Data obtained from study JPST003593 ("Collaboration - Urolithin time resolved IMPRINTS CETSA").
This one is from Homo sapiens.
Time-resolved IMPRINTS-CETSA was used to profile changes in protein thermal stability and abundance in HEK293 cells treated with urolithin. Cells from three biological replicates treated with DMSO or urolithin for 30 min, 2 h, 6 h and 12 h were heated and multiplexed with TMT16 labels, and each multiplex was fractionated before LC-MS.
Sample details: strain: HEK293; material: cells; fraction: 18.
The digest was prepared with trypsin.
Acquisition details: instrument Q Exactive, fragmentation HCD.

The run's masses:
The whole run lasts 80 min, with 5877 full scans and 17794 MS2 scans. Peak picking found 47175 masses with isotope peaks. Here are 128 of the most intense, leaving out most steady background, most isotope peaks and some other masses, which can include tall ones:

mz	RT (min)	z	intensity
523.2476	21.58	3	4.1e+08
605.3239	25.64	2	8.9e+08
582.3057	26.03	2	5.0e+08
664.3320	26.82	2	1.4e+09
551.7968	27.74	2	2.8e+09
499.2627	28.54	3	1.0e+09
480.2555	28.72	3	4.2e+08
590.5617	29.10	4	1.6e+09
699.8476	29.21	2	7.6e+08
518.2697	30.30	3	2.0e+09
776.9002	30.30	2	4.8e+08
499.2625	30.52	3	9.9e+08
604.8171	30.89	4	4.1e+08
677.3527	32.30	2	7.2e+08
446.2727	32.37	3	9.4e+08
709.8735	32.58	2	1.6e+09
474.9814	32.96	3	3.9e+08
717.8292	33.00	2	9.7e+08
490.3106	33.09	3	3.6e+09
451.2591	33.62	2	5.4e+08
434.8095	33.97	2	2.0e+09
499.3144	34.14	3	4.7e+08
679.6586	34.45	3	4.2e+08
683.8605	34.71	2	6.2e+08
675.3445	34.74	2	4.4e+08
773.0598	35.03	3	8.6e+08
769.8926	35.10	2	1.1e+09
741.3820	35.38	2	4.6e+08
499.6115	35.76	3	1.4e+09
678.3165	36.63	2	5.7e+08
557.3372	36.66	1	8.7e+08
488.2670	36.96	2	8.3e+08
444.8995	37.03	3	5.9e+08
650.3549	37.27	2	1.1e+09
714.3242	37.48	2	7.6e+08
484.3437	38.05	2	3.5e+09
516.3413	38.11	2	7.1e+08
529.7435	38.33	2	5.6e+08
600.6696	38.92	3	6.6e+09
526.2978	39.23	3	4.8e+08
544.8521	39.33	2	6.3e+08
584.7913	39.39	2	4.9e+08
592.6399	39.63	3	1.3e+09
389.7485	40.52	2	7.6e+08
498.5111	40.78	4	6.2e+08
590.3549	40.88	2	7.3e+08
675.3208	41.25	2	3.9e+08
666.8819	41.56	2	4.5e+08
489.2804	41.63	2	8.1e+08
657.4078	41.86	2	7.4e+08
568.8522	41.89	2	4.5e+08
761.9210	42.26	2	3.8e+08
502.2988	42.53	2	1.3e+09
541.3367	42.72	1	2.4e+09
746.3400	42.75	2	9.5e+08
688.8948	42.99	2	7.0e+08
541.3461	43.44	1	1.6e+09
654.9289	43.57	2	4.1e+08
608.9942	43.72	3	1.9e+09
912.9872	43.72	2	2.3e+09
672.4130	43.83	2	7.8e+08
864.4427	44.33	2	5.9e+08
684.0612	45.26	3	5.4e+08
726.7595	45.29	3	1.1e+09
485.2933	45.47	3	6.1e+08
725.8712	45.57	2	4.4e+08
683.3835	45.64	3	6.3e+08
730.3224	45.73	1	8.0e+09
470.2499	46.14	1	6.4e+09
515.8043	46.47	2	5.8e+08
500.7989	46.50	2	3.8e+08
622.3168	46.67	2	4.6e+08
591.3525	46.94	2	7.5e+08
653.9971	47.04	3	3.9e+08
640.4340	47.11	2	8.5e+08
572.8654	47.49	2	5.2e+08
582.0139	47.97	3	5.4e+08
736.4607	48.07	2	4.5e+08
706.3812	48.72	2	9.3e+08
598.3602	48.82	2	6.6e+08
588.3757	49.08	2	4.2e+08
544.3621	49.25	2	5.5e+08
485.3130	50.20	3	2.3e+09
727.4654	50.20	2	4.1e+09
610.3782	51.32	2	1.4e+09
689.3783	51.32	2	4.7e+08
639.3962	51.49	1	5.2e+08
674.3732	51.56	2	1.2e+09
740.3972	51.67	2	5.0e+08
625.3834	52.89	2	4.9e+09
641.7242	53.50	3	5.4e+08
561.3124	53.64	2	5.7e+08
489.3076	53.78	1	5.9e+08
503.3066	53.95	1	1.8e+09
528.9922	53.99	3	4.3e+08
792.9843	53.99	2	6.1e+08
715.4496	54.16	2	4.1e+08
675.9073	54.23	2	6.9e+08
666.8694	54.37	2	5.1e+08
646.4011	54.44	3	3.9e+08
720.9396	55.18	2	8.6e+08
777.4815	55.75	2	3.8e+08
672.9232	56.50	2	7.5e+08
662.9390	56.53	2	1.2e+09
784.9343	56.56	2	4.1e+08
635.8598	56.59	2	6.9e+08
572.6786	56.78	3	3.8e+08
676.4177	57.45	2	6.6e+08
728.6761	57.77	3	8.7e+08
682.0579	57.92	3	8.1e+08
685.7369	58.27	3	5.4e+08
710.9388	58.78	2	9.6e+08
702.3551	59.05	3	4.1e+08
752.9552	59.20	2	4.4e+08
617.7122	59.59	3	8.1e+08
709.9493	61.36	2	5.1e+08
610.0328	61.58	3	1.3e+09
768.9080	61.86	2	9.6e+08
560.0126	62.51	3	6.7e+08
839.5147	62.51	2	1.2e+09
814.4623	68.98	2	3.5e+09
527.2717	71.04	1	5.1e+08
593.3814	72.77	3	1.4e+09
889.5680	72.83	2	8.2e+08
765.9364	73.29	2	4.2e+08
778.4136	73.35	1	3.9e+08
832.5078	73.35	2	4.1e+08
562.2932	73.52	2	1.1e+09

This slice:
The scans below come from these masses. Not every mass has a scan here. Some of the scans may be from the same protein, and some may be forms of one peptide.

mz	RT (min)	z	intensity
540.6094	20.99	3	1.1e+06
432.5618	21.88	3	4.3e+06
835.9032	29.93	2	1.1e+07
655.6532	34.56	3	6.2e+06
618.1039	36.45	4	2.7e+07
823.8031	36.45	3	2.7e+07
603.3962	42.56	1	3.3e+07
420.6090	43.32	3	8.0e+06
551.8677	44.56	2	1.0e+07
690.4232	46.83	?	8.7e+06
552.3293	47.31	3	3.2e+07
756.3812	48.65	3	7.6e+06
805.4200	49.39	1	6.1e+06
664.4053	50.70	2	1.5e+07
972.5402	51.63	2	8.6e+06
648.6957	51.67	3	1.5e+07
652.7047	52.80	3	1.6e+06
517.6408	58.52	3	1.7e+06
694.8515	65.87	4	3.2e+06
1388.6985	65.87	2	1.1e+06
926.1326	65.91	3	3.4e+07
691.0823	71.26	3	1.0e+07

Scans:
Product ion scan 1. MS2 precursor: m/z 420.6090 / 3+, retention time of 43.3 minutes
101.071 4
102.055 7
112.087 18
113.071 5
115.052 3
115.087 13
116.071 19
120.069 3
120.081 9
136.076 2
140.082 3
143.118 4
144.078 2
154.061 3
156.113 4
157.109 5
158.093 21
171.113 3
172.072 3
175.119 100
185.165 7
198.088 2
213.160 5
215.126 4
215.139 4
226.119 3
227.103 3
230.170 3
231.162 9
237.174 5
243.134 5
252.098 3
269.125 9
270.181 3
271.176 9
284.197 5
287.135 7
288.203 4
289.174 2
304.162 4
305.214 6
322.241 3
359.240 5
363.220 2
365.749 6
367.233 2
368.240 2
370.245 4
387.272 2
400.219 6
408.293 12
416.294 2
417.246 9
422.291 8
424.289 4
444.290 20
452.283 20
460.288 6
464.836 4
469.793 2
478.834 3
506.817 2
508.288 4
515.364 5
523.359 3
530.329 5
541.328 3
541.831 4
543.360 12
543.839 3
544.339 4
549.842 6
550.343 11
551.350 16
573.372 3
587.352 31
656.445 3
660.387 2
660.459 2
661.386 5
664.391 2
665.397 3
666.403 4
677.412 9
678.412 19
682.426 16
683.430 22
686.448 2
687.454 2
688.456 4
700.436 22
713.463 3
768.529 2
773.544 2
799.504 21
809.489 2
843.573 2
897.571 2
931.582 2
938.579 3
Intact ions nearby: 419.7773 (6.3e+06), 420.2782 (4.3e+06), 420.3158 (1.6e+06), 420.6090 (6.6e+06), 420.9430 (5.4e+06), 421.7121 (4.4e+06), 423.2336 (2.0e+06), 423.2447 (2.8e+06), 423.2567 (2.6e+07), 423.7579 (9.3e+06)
What each peak is:
102.055 imm(E)
112.087 imm(R-NH3)
157.109 y1-H2O
158.093 y1-NH3
175.119 y1
231.162 b1^2+
270.181 int(VLG)
284.197 int(LGL)
287.135 y2-NH3
304.162 y2
305.214 tag ion
365.749 b4^2+
400.219 y3-NH3
417.246 y3
422.291 b5^2+
478.834 b6^2+
530.329 y4
587.352 y5
656.445 b3-NH3
682.426 y6-H2O
700.436 y6
713.463 b4-NH3
799.504 y7
843.573 b5
Possible peptides:
  (tmtpro)-RVLGLLER - 99%
From: Nondiscriminating glutamyl-tRNA synthetase EARS2, mitochondrial (EARS2, Q5JPH6)

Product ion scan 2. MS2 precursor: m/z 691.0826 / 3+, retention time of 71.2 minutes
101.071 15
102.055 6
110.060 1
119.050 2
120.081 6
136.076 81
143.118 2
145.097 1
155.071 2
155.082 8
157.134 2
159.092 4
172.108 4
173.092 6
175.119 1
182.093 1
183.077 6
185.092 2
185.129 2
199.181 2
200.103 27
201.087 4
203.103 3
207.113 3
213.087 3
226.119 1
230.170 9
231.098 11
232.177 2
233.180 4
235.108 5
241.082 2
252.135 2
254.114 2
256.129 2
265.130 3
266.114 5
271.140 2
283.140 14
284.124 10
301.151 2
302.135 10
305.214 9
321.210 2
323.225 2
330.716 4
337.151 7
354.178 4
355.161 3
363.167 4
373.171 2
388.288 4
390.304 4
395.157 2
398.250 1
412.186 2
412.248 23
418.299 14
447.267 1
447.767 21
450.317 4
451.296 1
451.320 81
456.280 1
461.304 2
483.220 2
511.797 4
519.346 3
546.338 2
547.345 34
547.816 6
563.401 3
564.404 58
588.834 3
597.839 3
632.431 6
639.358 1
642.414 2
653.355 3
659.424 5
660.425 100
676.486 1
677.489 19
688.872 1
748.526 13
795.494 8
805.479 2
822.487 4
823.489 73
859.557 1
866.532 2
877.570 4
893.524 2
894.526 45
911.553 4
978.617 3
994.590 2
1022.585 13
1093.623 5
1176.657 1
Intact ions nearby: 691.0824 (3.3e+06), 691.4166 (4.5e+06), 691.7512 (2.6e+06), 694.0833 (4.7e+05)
What each peak is:
101.071 imm(Q)
102.055 imm(E)
136.076 imm(Y)
145.097 int(AT-CO)
155.082 int(AT-H2O)
157.134 int(AL-CO)
172.108 int(AQ-CO)
173.092 int(AT)
183.077 int(EA-H2O)
185.129 int(AL)
200.103 int(AQ)
201.087 int(EA)
203.103 int(TE-CO)
207.113 int(YA-CO)
213.087 int(TE-H2O)
231.098 int(TE)
235.108 int(YA)
271.140 int(AQA)
283.140 int(QAT-H2O)
284.124 int(ATE-H2O)
301.151 int(QAT)
302.135 int(ATE)
305.214 tag ion
363.167 int(YAQ)
373.171 int(ATEA)
390.304 a1
418.299 b1
451.320 y1
519.346 a2
547.345 b2
564.404 y2
632.431 a3
642.414 b3-H2O
660.425 b3
677.489 y3
748.526 y4
795.494 a4
805.479 b4-H2O
823.489 b4
859.557 y5-H2O
866.532 a5
877.570 y5
894.526 b5
978.617 y6
994.590 a6
1022.585 b6
1093.623 b7
1176.657 b8-H2O
Possible peptides:
  (tmtpro)-LELYAQATEALLK(tmtpro) - 99%
From: Nondiscriminating glutamyl-tRNA synthetase EARS2, mitochondrial (EARS2, Q5JPH6)

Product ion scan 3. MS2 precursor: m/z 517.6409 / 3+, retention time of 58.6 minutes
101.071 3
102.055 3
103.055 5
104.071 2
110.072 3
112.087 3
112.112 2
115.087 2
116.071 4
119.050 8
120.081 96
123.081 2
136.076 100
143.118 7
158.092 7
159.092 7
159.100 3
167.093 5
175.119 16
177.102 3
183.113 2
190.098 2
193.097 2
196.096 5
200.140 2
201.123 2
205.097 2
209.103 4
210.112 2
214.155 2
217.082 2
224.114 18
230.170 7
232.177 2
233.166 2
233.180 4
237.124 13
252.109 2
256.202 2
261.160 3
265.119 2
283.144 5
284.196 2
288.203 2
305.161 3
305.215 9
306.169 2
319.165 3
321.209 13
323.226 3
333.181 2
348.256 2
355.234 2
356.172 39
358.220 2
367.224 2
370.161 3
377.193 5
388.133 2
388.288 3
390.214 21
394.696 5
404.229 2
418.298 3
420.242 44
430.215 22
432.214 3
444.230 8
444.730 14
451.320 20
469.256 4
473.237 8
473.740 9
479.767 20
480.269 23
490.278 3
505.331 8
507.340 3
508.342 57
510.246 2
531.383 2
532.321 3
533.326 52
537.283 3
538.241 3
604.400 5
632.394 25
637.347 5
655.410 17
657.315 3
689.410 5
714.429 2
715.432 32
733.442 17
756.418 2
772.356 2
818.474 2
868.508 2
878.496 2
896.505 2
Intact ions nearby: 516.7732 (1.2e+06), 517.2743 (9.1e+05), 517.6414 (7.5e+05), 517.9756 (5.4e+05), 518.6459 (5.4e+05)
What each peak is:
120.081 imm(F)
136.076 imm(Y)
177.102 int(FG-CO)
183.113 int(VT-H2O)
201.123 int(VT)
205.097 int(FG)
237.124 int(TY-CO)
265.119 int(TY)
305.215 tag ion
420.242 b1
451.320 y1
505.331 a2
508.342 y2
533.326 b2
604.400 a3
632.394 b3
655.410 y3
715.432 b4-H2O
733.442 b4
818.474 y4
868.508 a5
878.496 b5-H2O
896.505 b5
Possible peptides:
  (tmtpro)-DLVTYFGK(tmtpro) - 99%
From: 2',3'-cyclic-nucleotide 3'-phosphodiesterase (CNP, P09543)

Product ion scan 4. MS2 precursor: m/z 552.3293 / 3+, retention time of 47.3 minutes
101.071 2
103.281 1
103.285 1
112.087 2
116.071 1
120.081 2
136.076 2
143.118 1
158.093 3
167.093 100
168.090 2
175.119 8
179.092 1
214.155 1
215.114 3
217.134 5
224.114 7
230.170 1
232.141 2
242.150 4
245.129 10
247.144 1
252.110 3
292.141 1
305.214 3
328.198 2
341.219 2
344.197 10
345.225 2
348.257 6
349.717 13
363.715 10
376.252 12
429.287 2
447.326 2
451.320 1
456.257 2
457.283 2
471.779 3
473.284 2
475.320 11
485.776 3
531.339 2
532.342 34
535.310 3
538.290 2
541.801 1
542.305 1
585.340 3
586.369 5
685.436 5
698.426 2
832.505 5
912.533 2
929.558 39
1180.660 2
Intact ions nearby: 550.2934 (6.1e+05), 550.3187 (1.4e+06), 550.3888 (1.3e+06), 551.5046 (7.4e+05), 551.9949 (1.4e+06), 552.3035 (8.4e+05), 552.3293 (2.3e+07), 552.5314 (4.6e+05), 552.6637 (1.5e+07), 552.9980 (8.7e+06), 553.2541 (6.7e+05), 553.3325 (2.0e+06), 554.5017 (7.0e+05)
What each peak is:
101.071 imm(Q)
112.087 imm(R-NH3)
120.081 imm(F)
158.093 y1-NH3
175.119 y1
214.155 int(IQ-CO)
215.114 y2-NH3
217.134 int(PF-CO)
224.114 int(GH(cam)-CO)
232.141 y2
242.150 int(IQ)
245.129 int(PF)
247.144 int(FV)
252.110 int(GH(cam))
292.141 int(H(cam)P)
305.214 tag ion
328.198 y3-NH3
341.219 int(VIQ)
344.197 int(PFV)
345.225 y3
348.257 a1
363.715 b4^2+
376.252 b1
447.326 a2
456.257 y4-NH3
457.283 int(PFVI)
473.284 y4
475.320 b2
485.776 b6^2+
532.342 b3
535.310 b7^2+
585.340 int(PFVIQ)
586.369 y5
685.436 y6
698.426 int(PFVIQL)
832.505 y7
912.533 y8-NH3
929.558 y8
1180.660 y10
Possible peptides:
  (tmtpro)-AVGH(cam)PFVIQLGR - 90%
From: Exportin-1 (XPO1, O14980)

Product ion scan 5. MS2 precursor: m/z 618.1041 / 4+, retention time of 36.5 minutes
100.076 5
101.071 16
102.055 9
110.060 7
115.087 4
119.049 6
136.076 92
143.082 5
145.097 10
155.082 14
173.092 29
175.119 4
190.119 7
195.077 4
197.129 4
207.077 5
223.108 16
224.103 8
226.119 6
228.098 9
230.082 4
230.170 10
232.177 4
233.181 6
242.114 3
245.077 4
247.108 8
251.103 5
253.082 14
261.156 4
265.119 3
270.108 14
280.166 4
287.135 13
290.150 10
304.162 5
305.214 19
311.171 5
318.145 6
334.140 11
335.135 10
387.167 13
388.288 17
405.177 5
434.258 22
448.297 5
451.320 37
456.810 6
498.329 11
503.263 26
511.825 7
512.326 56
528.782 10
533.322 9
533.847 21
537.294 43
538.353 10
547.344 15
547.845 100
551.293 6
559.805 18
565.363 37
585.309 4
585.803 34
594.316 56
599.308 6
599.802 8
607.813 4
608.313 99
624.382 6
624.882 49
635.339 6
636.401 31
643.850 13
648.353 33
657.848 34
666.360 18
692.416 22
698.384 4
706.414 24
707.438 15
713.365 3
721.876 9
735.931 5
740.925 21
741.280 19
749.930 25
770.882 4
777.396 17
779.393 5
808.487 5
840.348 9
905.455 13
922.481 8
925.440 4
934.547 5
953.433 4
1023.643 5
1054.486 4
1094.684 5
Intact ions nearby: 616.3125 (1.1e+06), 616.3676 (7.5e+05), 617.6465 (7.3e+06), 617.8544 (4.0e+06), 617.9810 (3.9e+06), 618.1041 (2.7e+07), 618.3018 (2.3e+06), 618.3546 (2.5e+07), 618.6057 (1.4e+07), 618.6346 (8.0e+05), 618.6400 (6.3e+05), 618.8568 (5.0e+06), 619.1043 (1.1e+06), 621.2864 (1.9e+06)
What each peak is:
101.071 imm(Q)
136.076 imm(Y)
226.119 int(APG)
287.135 int(TGQ)
305.214 tag ion
318.145 int(PGY)
405.177 int(PGYS)
448.297 b3^2+
451.320 y1
512.326 b4^2+
547.845 b5^2+
565.363 y2
624.882 b7^2+
636.401 y3
706.414 b8^2+
707.438 y4
740.925 b9-H2O^2+
749.930 b9^2+
779.393 y12-NH3^2+
808.487 y5
1023.643 b4
1094.684 b5
Possible peptides:
  (tmtpro)-K(tmtpro)TGQAPGYSYTAANK(tmtpro) - 99%
From: Cytochrome c (CYCS, P99999)

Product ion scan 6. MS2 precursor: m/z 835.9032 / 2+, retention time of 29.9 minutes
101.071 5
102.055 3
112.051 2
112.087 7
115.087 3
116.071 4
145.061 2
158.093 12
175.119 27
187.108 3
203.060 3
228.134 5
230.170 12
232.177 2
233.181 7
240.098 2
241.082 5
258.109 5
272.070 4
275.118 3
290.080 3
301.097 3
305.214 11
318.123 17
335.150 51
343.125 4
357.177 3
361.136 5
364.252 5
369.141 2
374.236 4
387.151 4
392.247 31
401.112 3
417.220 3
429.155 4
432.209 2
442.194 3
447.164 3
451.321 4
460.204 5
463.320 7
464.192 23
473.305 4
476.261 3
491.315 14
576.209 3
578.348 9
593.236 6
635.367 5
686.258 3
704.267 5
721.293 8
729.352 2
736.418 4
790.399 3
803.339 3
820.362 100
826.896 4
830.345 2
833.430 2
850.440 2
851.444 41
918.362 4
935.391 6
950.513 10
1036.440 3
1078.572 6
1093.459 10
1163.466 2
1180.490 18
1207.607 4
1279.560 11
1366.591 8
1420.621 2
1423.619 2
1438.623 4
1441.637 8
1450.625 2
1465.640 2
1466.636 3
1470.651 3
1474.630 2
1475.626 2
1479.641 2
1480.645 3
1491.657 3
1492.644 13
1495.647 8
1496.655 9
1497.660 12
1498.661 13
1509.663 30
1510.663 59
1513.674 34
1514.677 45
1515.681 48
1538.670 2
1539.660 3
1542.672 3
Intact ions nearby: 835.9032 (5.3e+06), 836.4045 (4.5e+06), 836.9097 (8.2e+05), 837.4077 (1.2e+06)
What each peak is:
101.071 imm(Q)
102.055 imm(E)
112.087 imm(R-NH3)
145.061 int(SG)
158.093 y1-NH3
175.119 y1
187.108 int(VS)
228.134 int(VQ)
240.098 int(QE-H2O)
258.109 int(QE)
272.070 int(EC(cam)-H2O)
290.080 int(EC(cam))
305.214 tag ion
318.123 y2-NH3
335.150 y2
357.177 int(VQE)
361.136 int(SGTD)
364.252 a1
369.141 int(QEE-H2O)
387.151 int(QEE)
392.247 b1
447.164 y3-NH3
463.320 a2
464.192 y3
473.305 b2-H2O
491.315 b2
576.209 y4-NH3
578.348 b3
593.236 y4
635.367 b4
704.267 y5-NH3
721.293 y5
736.418 b5
803.339 y6-NH3
820.362 y6
826.896 prec-H2O^2+
833.430 b6-H2O
851.444 b6
918.362 y7-NH3
935.391 y7
950.513 b7
1036.440 y8
1078.572 b8
1093.459 y9
1163.466 y10-NH3
1180.490 y10
1207.607 b9
1279.560 y11
Possible peptides:
  (tmtpro)-SVSGTDVQEEC(cam)R - 99%
From: Nuclear autoantigenic sperm protein (NASP, P49321)

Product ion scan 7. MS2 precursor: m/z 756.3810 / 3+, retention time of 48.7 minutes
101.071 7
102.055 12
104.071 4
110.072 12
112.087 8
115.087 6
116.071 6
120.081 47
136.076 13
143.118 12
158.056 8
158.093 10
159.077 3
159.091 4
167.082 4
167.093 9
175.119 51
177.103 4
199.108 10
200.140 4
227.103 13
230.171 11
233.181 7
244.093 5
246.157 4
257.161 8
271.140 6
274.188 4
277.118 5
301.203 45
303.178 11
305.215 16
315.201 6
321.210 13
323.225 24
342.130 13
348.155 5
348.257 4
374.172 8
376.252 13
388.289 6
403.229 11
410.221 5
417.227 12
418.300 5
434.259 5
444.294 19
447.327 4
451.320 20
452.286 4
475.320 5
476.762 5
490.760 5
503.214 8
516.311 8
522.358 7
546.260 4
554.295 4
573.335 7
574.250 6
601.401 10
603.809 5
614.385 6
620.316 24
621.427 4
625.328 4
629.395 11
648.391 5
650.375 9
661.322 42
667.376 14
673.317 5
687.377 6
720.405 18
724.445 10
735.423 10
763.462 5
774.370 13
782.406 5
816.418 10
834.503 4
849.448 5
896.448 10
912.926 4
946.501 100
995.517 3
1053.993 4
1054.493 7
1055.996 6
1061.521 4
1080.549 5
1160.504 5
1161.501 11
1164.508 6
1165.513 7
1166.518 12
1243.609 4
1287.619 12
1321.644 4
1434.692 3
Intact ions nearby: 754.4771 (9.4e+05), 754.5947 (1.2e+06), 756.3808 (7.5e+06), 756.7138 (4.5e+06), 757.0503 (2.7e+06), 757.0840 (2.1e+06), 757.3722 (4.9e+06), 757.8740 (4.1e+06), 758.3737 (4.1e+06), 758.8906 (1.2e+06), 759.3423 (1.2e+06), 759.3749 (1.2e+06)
What each peak is:
102.055 imm(E)
112.087 imm(R-NH3)
120.081 imm(F)
158.093 y1-NH3
175.119 y1
257.161 y2-NH3
274.188 y2
305.215 tag ion
342.130 int(PED)
348.155 int(FEA)
374.172 int(EFP)
417.227 b4^2+
434.259 b1
444.294 y4
490.760 b5^2+
503.214 int(EFPE)
573.335 y5
574.250 int(PEFEA)
603.809 b7^2+
661.322 b8^2+
673.317 int(PEFEAV)
687.377 b3-NH3
720.405 y6
774.370 b10^2+
816.418 b4-NH3
849.448 y7
946.501 y8
1061.521 y9
1287.619 y11
1321.644 b8
1434.692 y12
Possible peptides:
  (tmtpro)-ERNEFPEDPEFEAVVR - 99%
From: Phosphatidylinositol 4-kinase type 2-alpha (PI4K2A, Q9BTU6)

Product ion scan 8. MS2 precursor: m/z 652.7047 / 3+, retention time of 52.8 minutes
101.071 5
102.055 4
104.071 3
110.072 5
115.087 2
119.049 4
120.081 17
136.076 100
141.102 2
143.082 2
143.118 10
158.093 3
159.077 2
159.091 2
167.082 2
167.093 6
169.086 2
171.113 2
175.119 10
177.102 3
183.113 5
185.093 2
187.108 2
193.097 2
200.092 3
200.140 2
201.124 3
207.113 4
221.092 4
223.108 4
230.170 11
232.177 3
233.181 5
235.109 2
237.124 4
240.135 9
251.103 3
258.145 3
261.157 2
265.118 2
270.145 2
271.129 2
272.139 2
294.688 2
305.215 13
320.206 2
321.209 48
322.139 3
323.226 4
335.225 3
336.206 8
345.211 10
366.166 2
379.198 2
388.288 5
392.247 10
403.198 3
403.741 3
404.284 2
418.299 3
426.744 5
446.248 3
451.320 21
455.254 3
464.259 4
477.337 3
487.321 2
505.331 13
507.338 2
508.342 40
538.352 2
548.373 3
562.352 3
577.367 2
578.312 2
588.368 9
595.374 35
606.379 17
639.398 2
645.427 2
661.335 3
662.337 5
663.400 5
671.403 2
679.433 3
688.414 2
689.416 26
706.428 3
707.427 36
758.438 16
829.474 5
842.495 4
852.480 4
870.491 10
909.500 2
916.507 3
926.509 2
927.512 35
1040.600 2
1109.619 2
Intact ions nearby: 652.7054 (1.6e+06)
What each peak is:
136.076 imm(Y)
143.118 int(GL-CO)
159.077 int(SA)
171.113 int(GL)
183.113 int(LS-H2O)
193.097 int(YG-CO)
201.124 int(LS)
207.113 int(AY-CO)
221.092 int(YG)
223.108 int(YS-CO)
235.109 int(AY)
237.124 int(TY-CO)
240.135 int(GLS-H2O)
251.103 int(YS)
258.145 int(GLS)
265.118 int(TY)
305.215 tag ion
322.139 int(TYG)
366.166 int(TTY)
392.247 b1
451.320 y1
477.337 a2
487.321 b2-H2O
505.331 b2
508.342 y2
577.367 y3-H2O
588.368 b3-H2O
595.374 y3
606.379 b3
679.433 a4
689.416 b4-H2O
707.427 b4
758.438 y4
829.474 y5
842.495 a5
852.480 b5-H2O
870.491 b5
909.500 b6-H2O
916.507 y6
927.512 b6
1040.600 b7
1109.619 b8-H2O
Possible peptides:
  (tmtpro)-SLTTYGLSAYSGK(tmtpro) - 99%
From: Eukaryotic translation initiation factor 2-alpha kinase 3 (EIF2AK3, Q9NZJ5)

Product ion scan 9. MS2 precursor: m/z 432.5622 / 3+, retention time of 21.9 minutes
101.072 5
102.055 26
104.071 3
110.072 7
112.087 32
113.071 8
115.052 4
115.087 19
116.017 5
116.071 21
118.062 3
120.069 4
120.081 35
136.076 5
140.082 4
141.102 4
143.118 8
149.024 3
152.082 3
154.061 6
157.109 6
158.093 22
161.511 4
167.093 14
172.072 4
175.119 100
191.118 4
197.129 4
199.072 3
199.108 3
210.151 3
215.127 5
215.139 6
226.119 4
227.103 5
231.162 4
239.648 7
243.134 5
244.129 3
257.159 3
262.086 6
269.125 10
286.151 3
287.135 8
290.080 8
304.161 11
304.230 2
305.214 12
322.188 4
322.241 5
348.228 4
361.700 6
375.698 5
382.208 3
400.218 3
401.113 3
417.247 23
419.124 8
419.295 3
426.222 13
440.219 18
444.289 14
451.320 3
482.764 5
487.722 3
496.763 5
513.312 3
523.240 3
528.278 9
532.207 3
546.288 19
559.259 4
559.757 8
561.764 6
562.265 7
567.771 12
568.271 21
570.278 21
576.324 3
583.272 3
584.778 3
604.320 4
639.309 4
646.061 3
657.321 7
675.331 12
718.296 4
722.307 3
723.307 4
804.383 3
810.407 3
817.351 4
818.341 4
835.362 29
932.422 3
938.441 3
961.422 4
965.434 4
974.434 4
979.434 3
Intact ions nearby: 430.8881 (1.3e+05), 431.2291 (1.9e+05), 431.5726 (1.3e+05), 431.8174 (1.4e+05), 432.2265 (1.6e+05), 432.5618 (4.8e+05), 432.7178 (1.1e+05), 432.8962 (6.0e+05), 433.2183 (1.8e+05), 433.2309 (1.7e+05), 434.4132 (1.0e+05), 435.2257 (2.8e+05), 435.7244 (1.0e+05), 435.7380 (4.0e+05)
What each peak is:
102.055 imm(E)
112.087 imm(R-NH3)
157.109 y1-H2O
158.093 y1-NH3
175.119 y1
231.162 b1^2+
286.151 y2-H2O
287.135 y2-NH3
304.161 y2
305.214 tag ion
375.698 b3^2+
400.218 y3-NH3
401.113 int(C(cam)EE-H2O)
417.247 y3
419.124 int(C(cam)EE)
440.219 b4^2+
496.763 b5^2+
528.278 y4-H2O
532.207 int(C(cam)EEL)
546.288 y4
604.320 b2-NH3
657.321 y5-H2O
675.331 y5
817.351 y6-H2O
818.341 y6-NH3
835.362 y6
Possible peptides:
  (tmtpro)-RC(cam)EELER - 99%
From: BLOC-1-related complex subunit 6 (BORCS6, Q96GS4) (or a close relative)

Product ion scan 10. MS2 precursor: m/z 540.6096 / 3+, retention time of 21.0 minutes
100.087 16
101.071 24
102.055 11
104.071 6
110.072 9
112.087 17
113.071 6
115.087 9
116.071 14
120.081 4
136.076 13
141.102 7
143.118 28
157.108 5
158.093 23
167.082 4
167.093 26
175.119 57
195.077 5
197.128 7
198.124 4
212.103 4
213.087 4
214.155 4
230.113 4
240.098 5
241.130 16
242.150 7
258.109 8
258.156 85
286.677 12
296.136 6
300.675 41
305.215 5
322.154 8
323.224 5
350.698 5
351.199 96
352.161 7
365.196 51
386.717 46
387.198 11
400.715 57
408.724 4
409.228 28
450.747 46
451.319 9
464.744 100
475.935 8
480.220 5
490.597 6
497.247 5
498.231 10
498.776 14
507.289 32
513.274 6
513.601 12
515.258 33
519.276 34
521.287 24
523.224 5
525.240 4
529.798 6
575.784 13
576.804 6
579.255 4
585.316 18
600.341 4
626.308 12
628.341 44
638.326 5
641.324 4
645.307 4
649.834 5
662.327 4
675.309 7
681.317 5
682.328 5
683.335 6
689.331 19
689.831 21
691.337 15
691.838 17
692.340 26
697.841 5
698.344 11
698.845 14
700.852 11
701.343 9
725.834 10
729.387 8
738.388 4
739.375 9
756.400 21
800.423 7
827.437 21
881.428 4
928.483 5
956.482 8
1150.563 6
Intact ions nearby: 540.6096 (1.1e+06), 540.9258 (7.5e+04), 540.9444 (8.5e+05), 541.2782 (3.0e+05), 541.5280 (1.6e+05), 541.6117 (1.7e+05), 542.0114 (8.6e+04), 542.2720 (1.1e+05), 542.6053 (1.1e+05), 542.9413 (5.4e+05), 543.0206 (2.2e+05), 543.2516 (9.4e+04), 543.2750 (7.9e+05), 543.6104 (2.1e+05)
What each peak is:
101.071 imm(Q)
102.055 imm(E)
110.072 imm(H)
112.087 imm(R-NH3)
157.108 y1-H2O
158.093 y1-NH3
175.119 y1
258.156 y2-CH4SO
300.675 b2^2+
305.215 tag ion
322.154 y2
365.196 b3^2+
387.198 y3-CH4SO
400.715 b4^2+
464.744 b5^2+
515.258 y4-CH4SO
519.276 prec-CH4SO^3+
521.287 b6^2+
523.224 int(H(cam)EAQ)
576.804 b7-NH3^2+
579.255 y4
585.316 b7^2+
600.341 b2
628.341 y5-CH4SO
641.324 b8-NH3^2+
649.834 b8^2+
675.309 y5-NH3
692.340 y5
729.387 b3
756.400 y6-CH4SO
800.423 b4
827.437 y7-CH4SO
928.483 b5
956.482 y8-CH4SO
1150.563 y9-CH4SO
Possible peptides:
  (tmtpro)-TH(cam)EAQIQEM(ox)R - 75%
From: Myosin-9 (MYH9, P35579), if the peptide is right

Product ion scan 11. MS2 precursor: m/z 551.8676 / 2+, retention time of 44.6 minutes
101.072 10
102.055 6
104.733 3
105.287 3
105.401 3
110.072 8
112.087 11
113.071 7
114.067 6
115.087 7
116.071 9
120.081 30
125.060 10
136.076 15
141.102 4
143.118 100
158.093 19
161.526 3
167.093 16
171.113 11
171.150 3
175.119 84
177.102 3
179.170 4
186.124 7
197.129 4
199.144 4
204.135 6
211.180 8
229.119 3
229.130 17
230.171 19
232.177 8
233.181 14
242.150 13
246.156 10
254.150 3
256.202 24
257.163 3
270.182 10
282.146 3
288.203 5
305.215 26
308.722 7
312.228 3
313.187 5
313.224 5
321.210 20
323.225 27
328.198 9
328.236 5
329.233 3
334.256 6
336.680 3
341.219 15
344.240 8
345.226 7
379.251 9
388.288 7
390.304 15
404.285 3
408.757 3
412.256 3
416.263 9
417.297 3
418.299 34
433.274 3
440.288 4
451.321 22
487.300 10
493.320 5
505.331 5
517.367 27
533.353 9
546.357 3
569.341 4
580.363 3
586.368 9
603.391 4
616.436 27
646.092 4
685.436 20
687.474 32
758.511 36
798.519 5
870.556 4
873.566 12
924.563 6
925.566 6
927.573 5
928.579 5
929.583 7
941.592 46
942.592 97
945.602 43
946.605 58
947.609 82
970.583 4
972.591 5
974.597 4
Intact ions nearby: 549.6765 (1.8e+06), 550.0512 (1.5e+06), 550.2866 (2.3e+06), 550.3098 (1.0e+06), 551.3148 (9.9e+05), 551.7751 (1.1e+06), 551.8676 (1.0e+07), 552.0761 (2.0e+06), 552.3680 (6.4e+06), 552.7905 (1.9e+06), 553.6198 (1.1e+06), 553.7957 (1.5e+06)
What each peak is:
112.087 imm(R-NH3)
158.093 y1-NH3
175.119 y1
229.130 y2-NH3
242.150 int(VAA)
246.156 y2
270.182 int(VVA)
305.215 tag ion
313.187 int(AAVA)
328.198 y3-NH3
341.219 int(VVAA)
345.226 y3
390.304 a1
416.263 y4
418.299 b1
487.300 y5
517.367 b2
569.341 y6-NH3
586.368 y6
616.436 b3
685.436 y7
687.474 b4
758.511 b5
Possible peptides:
  (tmtpro)-IVVAAVAR - 99%
From: tRNA (guanine(27)-N(2))-dimethyltransferase (TRMT1L, Q7Z2T5)

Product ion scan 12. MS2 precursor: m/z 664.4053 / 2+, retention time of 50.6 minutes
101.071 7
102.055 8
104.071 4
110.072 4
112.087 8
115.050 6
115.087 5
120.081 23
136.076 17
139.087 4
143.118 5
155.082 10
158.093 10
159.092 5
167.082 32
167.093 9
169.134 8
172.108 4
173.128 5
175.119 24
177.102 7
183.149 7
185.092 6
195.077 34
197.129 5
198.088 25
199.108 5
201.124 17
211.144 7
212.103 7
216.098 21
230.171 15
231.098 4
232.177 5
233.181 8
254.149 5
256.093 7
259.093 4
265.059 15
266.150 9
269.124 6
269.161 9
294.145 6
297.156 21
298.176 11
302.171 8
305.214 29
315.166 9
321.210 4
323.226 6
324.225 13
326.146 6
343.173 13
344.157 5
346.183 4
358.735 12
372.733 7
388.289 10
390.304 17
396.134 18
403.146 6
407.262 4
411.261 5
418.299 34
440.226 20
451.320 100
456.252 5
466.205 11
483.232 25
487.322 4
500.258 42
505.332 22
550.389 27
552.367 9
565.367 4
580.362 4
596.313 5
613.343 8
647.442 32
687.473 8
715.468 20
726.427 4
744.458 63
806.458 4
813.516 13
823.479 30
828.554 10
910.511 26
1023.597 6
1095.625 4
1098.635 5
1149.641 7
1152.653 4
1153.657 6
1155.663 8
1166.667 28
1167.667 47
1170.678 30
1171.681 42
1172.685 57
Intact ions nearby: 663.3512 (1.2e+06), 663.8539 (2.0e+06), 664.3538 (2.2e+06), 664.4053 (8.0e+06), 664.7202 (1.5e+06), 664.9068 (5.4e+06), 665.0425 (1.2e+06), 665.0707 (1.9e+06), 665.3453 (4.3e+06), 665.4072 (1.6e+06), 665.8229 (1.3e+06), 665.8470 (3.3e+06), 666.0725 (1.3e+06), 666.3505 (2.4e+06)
What each peak is:
112.087 imm(R-NH3)
158.093 y1-NH3
175.119 y1
212.103 int(PGG)
269.124 int(PGGG)
298.176 int(SPL)
305.214 tag ion
326.146 int(PGGGG)
346.183 y4
390.304 a1
411.261 int(SPLL)
418.299 b1
483.232 y6-NH3
487.322 b2-H2O
500.258 y6
505.332 b2
596.313 y7-NH3
613.343 y7
687.473 a4
715.468 b4
726.427 y8
806.458 y9-NH3
823.479 y9
828.554 b5
910.511 y10
Possible peptides:
  (tmtpro)-LSPLLPGGGGR - 99%
From: Melanoma inhibitory activity protein 2 (MIA2, Q96PC5)

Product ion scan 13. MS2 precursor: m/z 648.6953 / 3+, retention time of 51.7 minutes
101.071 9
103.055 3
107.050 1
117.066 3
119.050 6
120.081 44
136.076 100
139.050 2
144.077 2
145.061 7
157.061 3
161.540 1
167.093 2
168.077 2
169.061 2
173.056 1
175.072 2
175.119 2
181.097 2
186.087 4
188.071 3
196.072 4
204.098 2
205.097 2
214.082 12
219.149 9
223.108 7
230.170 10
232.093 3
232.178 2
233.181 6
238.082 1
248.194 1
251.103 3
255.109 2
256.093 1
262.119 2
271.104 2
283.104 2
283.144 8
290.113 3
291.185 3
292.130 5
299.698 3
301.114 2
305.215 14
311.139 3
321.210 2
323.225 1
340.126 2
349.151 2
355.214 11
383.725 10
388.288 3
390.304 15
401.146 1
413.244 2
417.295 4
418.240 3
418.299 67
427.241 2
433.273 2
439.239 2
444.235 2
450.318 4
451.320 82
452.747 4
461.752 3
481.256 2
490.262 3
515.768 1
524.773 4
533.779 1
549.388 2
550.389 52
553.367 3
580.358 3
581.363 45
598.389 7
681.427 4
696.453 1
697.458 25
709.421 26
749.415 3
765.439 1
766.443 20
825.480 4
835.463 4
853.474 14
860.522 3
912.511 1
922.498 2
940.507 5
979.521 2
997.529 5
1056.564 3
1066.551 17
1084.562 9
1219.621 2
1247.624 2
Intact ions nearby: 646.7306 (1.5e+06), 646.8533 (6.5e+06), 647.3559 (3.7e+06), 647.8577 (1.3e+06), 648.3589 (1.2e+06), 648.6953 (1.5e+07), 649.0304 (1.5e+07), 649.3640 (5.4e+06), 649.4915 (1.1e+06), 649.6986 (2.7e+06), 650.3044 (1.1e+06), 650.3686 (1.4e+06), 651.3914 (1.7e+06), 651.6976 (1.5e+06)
What each peak is:
101.071 imm(Q)
117.066 int(GS-CO)
120.081 imm(F)
136.076 imm(Y)
145.061 int(GS)
157.061 int(SS-H2O)
175.072 int(SS)
186.087 int(QG)
214.082 int(GSS-H2O)
223.108 int(SY-CO)
232.093 int(GSS)
251.103 int(SY)
283.144 int(YF-CO)
292.130 int(YQ)
305.215 tag ion
311.139 int(YF)
349.151 int(YQG)
390.304 a1
418.299 b1
451.320 y1
550.389 y2
553.367 a2
581.363 b2
681.427 a3
697.458 y3
709.421 b3
749.415 b4-NH3
766.443 b4
825.480 a5
835.463 b5-H2O
853.474 b5
860.522 y4
912.511 a6
922.498 b6-H2O
940.507 b6
979.521 b7-H2O
997.529 b7
1056.564 a8
1066.551 b8-H2O
1084.562 b8
1247.624 b9
Possible peptides:
  (tmtpro)-IYQGSSGSYFVK(tmtpro) - 99%
From: Phosphatidylinositol 4-kinase type 2-alpha (PI4K2A, Q9BTU6)

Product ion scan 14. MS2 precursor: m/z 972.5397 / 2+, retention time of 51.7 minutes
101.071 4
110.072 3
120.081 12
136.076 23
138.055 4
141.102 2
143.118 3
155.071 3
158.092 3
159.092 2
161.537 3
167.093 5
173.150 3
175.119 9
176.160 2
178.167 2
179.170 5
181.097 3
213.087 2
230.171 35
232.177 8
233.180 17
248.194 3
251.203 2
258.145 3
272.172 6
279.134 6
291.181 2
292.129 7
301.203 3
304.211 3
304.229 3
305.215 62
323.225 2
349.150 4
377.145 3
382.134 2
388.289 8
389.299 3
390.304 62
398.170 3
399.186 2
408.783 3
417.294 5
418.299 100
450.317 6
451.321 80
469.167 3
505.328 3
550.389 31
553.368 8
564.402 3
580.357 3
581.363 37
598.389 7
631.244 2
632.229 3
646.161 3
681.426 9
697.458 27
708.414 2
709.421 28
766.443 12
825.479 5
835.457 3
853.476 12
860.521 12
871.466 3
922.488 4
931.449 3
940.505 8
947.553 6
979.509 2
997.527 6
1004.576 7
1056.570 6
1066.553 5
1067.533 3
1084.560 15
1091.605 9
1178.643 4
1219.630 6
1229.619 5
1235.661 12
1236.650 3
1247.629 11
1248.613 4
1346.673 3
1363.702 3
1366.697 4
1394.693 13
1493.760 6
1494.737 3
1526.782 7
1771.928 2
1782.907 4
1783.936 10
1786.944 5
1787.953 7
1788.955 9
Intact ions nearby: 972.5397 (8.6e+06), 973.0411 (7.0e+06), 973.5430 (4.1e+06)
The same neutral mass as scan 13, at another charge and at about the same time. The peaks in common include that scan's b6, b7, b8, b9, y1, y2, y3 and y4.
What each peak is:
101.071 imm(Q)
120.081 imm(F)
136.076 imm(Y)
292.129 int(YQ)
305.215 tag ion
349.150 int(YQG)
390.304 a1
398.170 int(SYF)
418.299 b1
451.321 y1
550.389 y2
553.368 a2
581.363 b2
681.426 a3
697.458 y3
709.421 b3
766.443 b4
825.479 a5
835.457 b5-H2O
853.476 b5
860.521 y4
922.488 b6-H2O
940.505 b6
947.553 y5
979.509 b7-H2O
997.527 b7
1004.576 y6
1056.570 a8
1066.553 b8-H2O
1067.533 b8-NH3
1084.560 b8
1091.605 y7
1178.643 y8
1219.630 a9
1229.619 b9-H2O
1235.661 y9
1247.629 b9
1366.697 a10
1394.693 b10
1493.760 b11
1526.782 y11
Possible peptides:
  (tmtpro)-IYQGSSGSYFVK(tmtpro) - 99%
From: Phosphatidylinositol 4-kinase type 2-alpha (PI4K2A, Q9BTU6)

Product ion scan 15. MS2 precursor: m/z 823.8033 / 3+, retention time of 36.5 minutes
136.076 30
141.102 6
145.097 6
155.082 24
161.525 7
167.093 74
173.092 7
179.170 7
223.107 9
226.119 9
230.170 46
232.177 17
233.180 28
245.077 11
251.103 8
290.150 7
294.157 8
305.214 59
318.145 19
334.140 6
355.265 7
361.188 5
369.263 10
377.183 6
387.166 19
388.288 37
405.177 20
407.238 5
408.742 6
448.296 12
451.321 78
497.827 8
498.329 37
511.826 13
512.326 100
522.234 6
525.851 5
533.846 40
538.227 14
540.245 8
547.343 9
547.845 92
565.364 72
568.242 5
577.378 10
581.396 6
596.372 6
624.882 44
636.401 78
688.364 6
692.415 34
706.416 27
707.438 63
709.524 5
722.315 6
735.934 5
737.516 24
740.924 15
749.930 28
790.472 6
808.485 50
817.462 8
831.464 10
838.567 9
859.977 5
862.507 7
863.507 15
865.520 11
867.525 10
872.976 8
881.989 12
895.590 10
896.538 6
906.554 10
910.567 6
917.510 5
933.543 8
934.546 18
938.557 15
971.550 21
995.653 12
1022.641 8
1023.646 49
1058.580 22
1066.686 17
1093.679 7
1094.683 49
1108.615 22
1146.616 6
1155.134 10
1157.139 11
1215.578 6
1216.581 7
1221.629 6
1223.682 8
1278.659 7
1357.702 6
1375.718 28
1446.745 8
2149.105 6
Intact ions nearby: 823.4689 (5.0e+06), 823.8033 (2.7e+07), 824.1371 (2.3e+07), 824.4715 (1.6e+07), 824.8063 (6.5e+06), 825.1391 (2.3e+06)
The same neutral mass as scan 5, in a different charge state and at about the same time. The peaks in common include scan 5's b7^2+, b8^2+, b9^2+, y1, y2, y3, y4 and y5.
What each peak is:
136.076 imm(Y)
145.097 int(TA-CO)
155.082 int(PG)
173.092 int(TA)
223.107 int(YS-CO)
226.119 int(APG)
251.103 int(YS)
305.214 tag ion
318.145 int(PGY)
369.263 b1^2+
405.177 int(PGYS)
448.296 b3^2+
451.321 y1
512.326 b4^2+
547.845 b5^2+
565.364 y2
568.242 int(PGYSY)
596.372 b6^2+
624.882 b7^2+
636.401 y3
688.364 y10^2+
706.416 b8^2+
707.438 y4
709.524 a1
737.516 b1
740.924 b9-H2O^2+
749.930 b9^2+
790.472 y5-H2O
808.485 y5
831.464 b10^2+
838.567 b2
872.976 b11-H2O^2+
881.989 b11^2+
895.590 b3
917.510 b12^2+
971.550 y6
995.653 a4
1023.646 b4
1058.580 y7
1066.686 a5
1094.683 b5
1278.659 y9
1357.702 y10-H2O
1375.718 y10
1446.745 y11
Possible peptides:
  (tmtpro)-K(tmtpro)TGQAPGYSYTAANK(tmtpro) - 99%
From: Cytochrome c (CYCS, P99999)

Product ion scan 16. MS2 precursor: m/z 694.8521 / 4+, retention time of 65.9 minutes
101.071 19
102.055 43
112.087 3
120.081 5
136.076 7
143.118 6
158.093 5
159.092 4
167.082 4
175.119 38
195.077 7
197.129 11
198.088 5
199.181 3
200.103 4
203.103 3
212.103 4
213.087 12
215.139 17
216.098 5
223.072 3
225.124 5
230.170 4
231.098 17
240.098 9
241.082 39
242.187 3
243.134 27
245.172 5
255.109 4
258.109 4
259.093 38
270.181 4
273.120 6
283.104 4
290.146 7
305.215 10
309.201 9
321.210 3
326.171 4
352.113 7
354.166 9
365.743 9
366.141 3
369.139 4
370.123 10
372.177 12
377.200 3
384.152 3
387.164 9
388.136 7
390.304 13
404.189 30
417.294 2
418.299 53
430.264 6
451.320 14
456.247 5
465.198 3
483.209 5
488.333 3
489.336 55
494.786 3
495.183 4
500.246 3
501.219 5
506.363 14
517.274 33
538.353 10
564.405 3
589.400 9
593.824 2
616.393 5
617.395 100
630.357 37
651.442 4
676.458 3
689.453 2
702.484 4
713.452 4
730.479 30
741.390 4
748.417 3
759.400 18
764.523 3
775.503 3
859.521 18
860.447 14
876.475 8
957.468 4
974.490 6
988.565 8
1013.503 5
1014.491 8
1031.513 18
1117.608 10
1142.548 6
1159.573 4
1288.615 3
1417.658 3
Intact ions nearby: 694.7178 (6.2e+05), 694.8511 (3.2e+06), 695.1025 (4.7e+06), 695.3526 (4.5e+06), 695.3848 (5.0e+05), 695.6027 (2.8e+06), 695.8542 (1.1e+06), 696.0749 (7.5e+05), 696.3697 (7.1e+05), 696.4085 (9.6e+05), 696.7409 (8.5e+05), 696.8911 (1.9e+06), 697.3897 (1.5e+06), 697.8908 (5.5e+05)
What each peak is:
101.071 imm(Q)
102.055 imm(E)
112.087 imm(R-NH3)
158.093 y1-NH3
175.119 y1
198.088 int(NT-H2O)
200.103 int(AQ)
203.103 int(TE-CO)
213.087 int(TE-H2O)
215.139 int(LE-CO)
216.098 int(NT)
225.124 int(LE-H2O)
231.098 int(TE)
240.098 int(EQ-H2O)
241.082 int(EE-H2O)
243.134 int(LE)
258.109 int(EQ)
259.093 int(EE)
273.120 y2-NH3
290.146 y2
305.215 tag ion
354.166 int(LEE-H2O)
370.123 int(EEE-H2O)
372.177 int(LEE)
387.164 y3-NH3
388.136 int(EEE)
390.304 a1
404.189 y3
418.299 b1
456.247 int(LIND)
489.336 b2
500.246 y4-NH3
501.219 int(LEEE)
517.274 y4
589.400 a3
617.395 b3
630.357 y5
702.484 a4
713.452 b4-NH3
730.479 b4
741.390 y6-H2O
759.400 y6
859.521 b5
860.447 y7
957.468 y8-NH3
974.490 y8
988.565 b6
1013.503 y9-H2O
1014.491 y9-NH3
1031.513 y9
1117.608 b7
1142.548 y10-NH3
1159.573 y10
1288.615 y11
1417.658 y12
Possible peptides:
  (tmtpro)-IAQLEEELEEEQGNTELINDR - 99%
From: Myosin-9 (MYH9, P35579)

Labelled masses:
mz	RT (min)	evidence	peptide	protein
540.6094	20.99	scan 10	(tmtpro)-TH(cam)EAQIQEM(ox)R (uncertain)	MYH9, if the peptide is right
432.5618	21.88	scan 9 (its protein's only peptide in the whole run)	(tmtpro)-RC(cam)EELER	BORCS6 (or a close relative) (rests on one peptide)
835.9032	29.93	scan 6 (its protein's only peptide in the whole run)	(tmtpro)-SVSGTDVQEEC(cam)R	NASP (rests on one peptide)
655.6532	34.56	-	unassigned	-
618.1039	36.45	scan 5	(tmtpro)-K(tmtpro)TGQAPGYSYTAANK(tmtpro)	CYCS
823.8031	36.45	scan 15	(tmtpro)-K(tmtpro)TGQAPGYSYTAANK(tmtpro)	CYCS
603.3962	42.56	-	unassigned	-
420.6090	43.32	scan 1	(tmtpro)-RVLGLLER	EARS2
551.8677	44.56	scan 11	(tmtpro)-IVVAAVAR	TRMT1L
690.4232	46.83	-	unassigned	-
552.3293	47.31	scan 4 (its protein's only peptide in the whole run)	(tmtpro)-AVGH(cam)PFVIQLGR	XPO1 (rests on one peptide)
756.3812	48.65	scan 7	(tmtpro)-ERNEFPEDPEFEAVVR	PI4K2A
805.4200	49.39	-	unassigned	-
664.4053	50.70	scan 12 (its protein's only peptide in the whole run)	(tmtpro)-LSPLLPGGGGR	MIA2 (rests on one peptide)
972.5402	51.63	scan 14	(tmtpro)-IYQGSSGSYFVK(tmtpro)	PI4K2A
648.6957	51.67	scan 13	(tmtpro)-IYQGSSGSYFVK(tmtpro)	PI4K2A
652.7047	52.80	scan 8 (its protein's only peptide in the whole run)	(tmtpro)-SLTTYGLSAYSGK(tmtpro)	EIF2AK3 (rests on one peptide)
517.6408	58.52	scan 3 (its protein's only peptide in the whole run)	(tmtpro)-DLVTYFGK(tmtpro)	CNP (rests on one peptide)
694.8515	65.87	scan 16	(tmtpro)-IAQLEEELEEEQGNTELINDR	MYH9
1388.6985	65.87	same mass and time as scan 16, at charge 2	(tmtpro)-IAQLEEELEEEQGNTELINDR	MYH9
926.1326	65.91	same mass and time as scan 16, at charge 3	(tmtpro)-IAQLEEELEEEQGNTELINDR	MYH9
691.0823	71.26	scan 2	(tmtpro)-LELYAQATEALLK(tmtpro)	EARS2

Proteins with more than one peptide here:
- Scans 1 and 2: 2 peptides of Nondiscriminating glutamyl-tRNA synthetase EARS2, mitochondrial (EARS2, Q5JPH6). These scans cover residues 121-133 and 448-455 of its 523 residues.
- Scans 7, 13 and 14: 2 peptides of Phosphatidylinositol 4-kinase type 2-alpha (PI4K2A, Q9BTU6). These scans cover residues 100-115 and 130-141 of its 479 residues.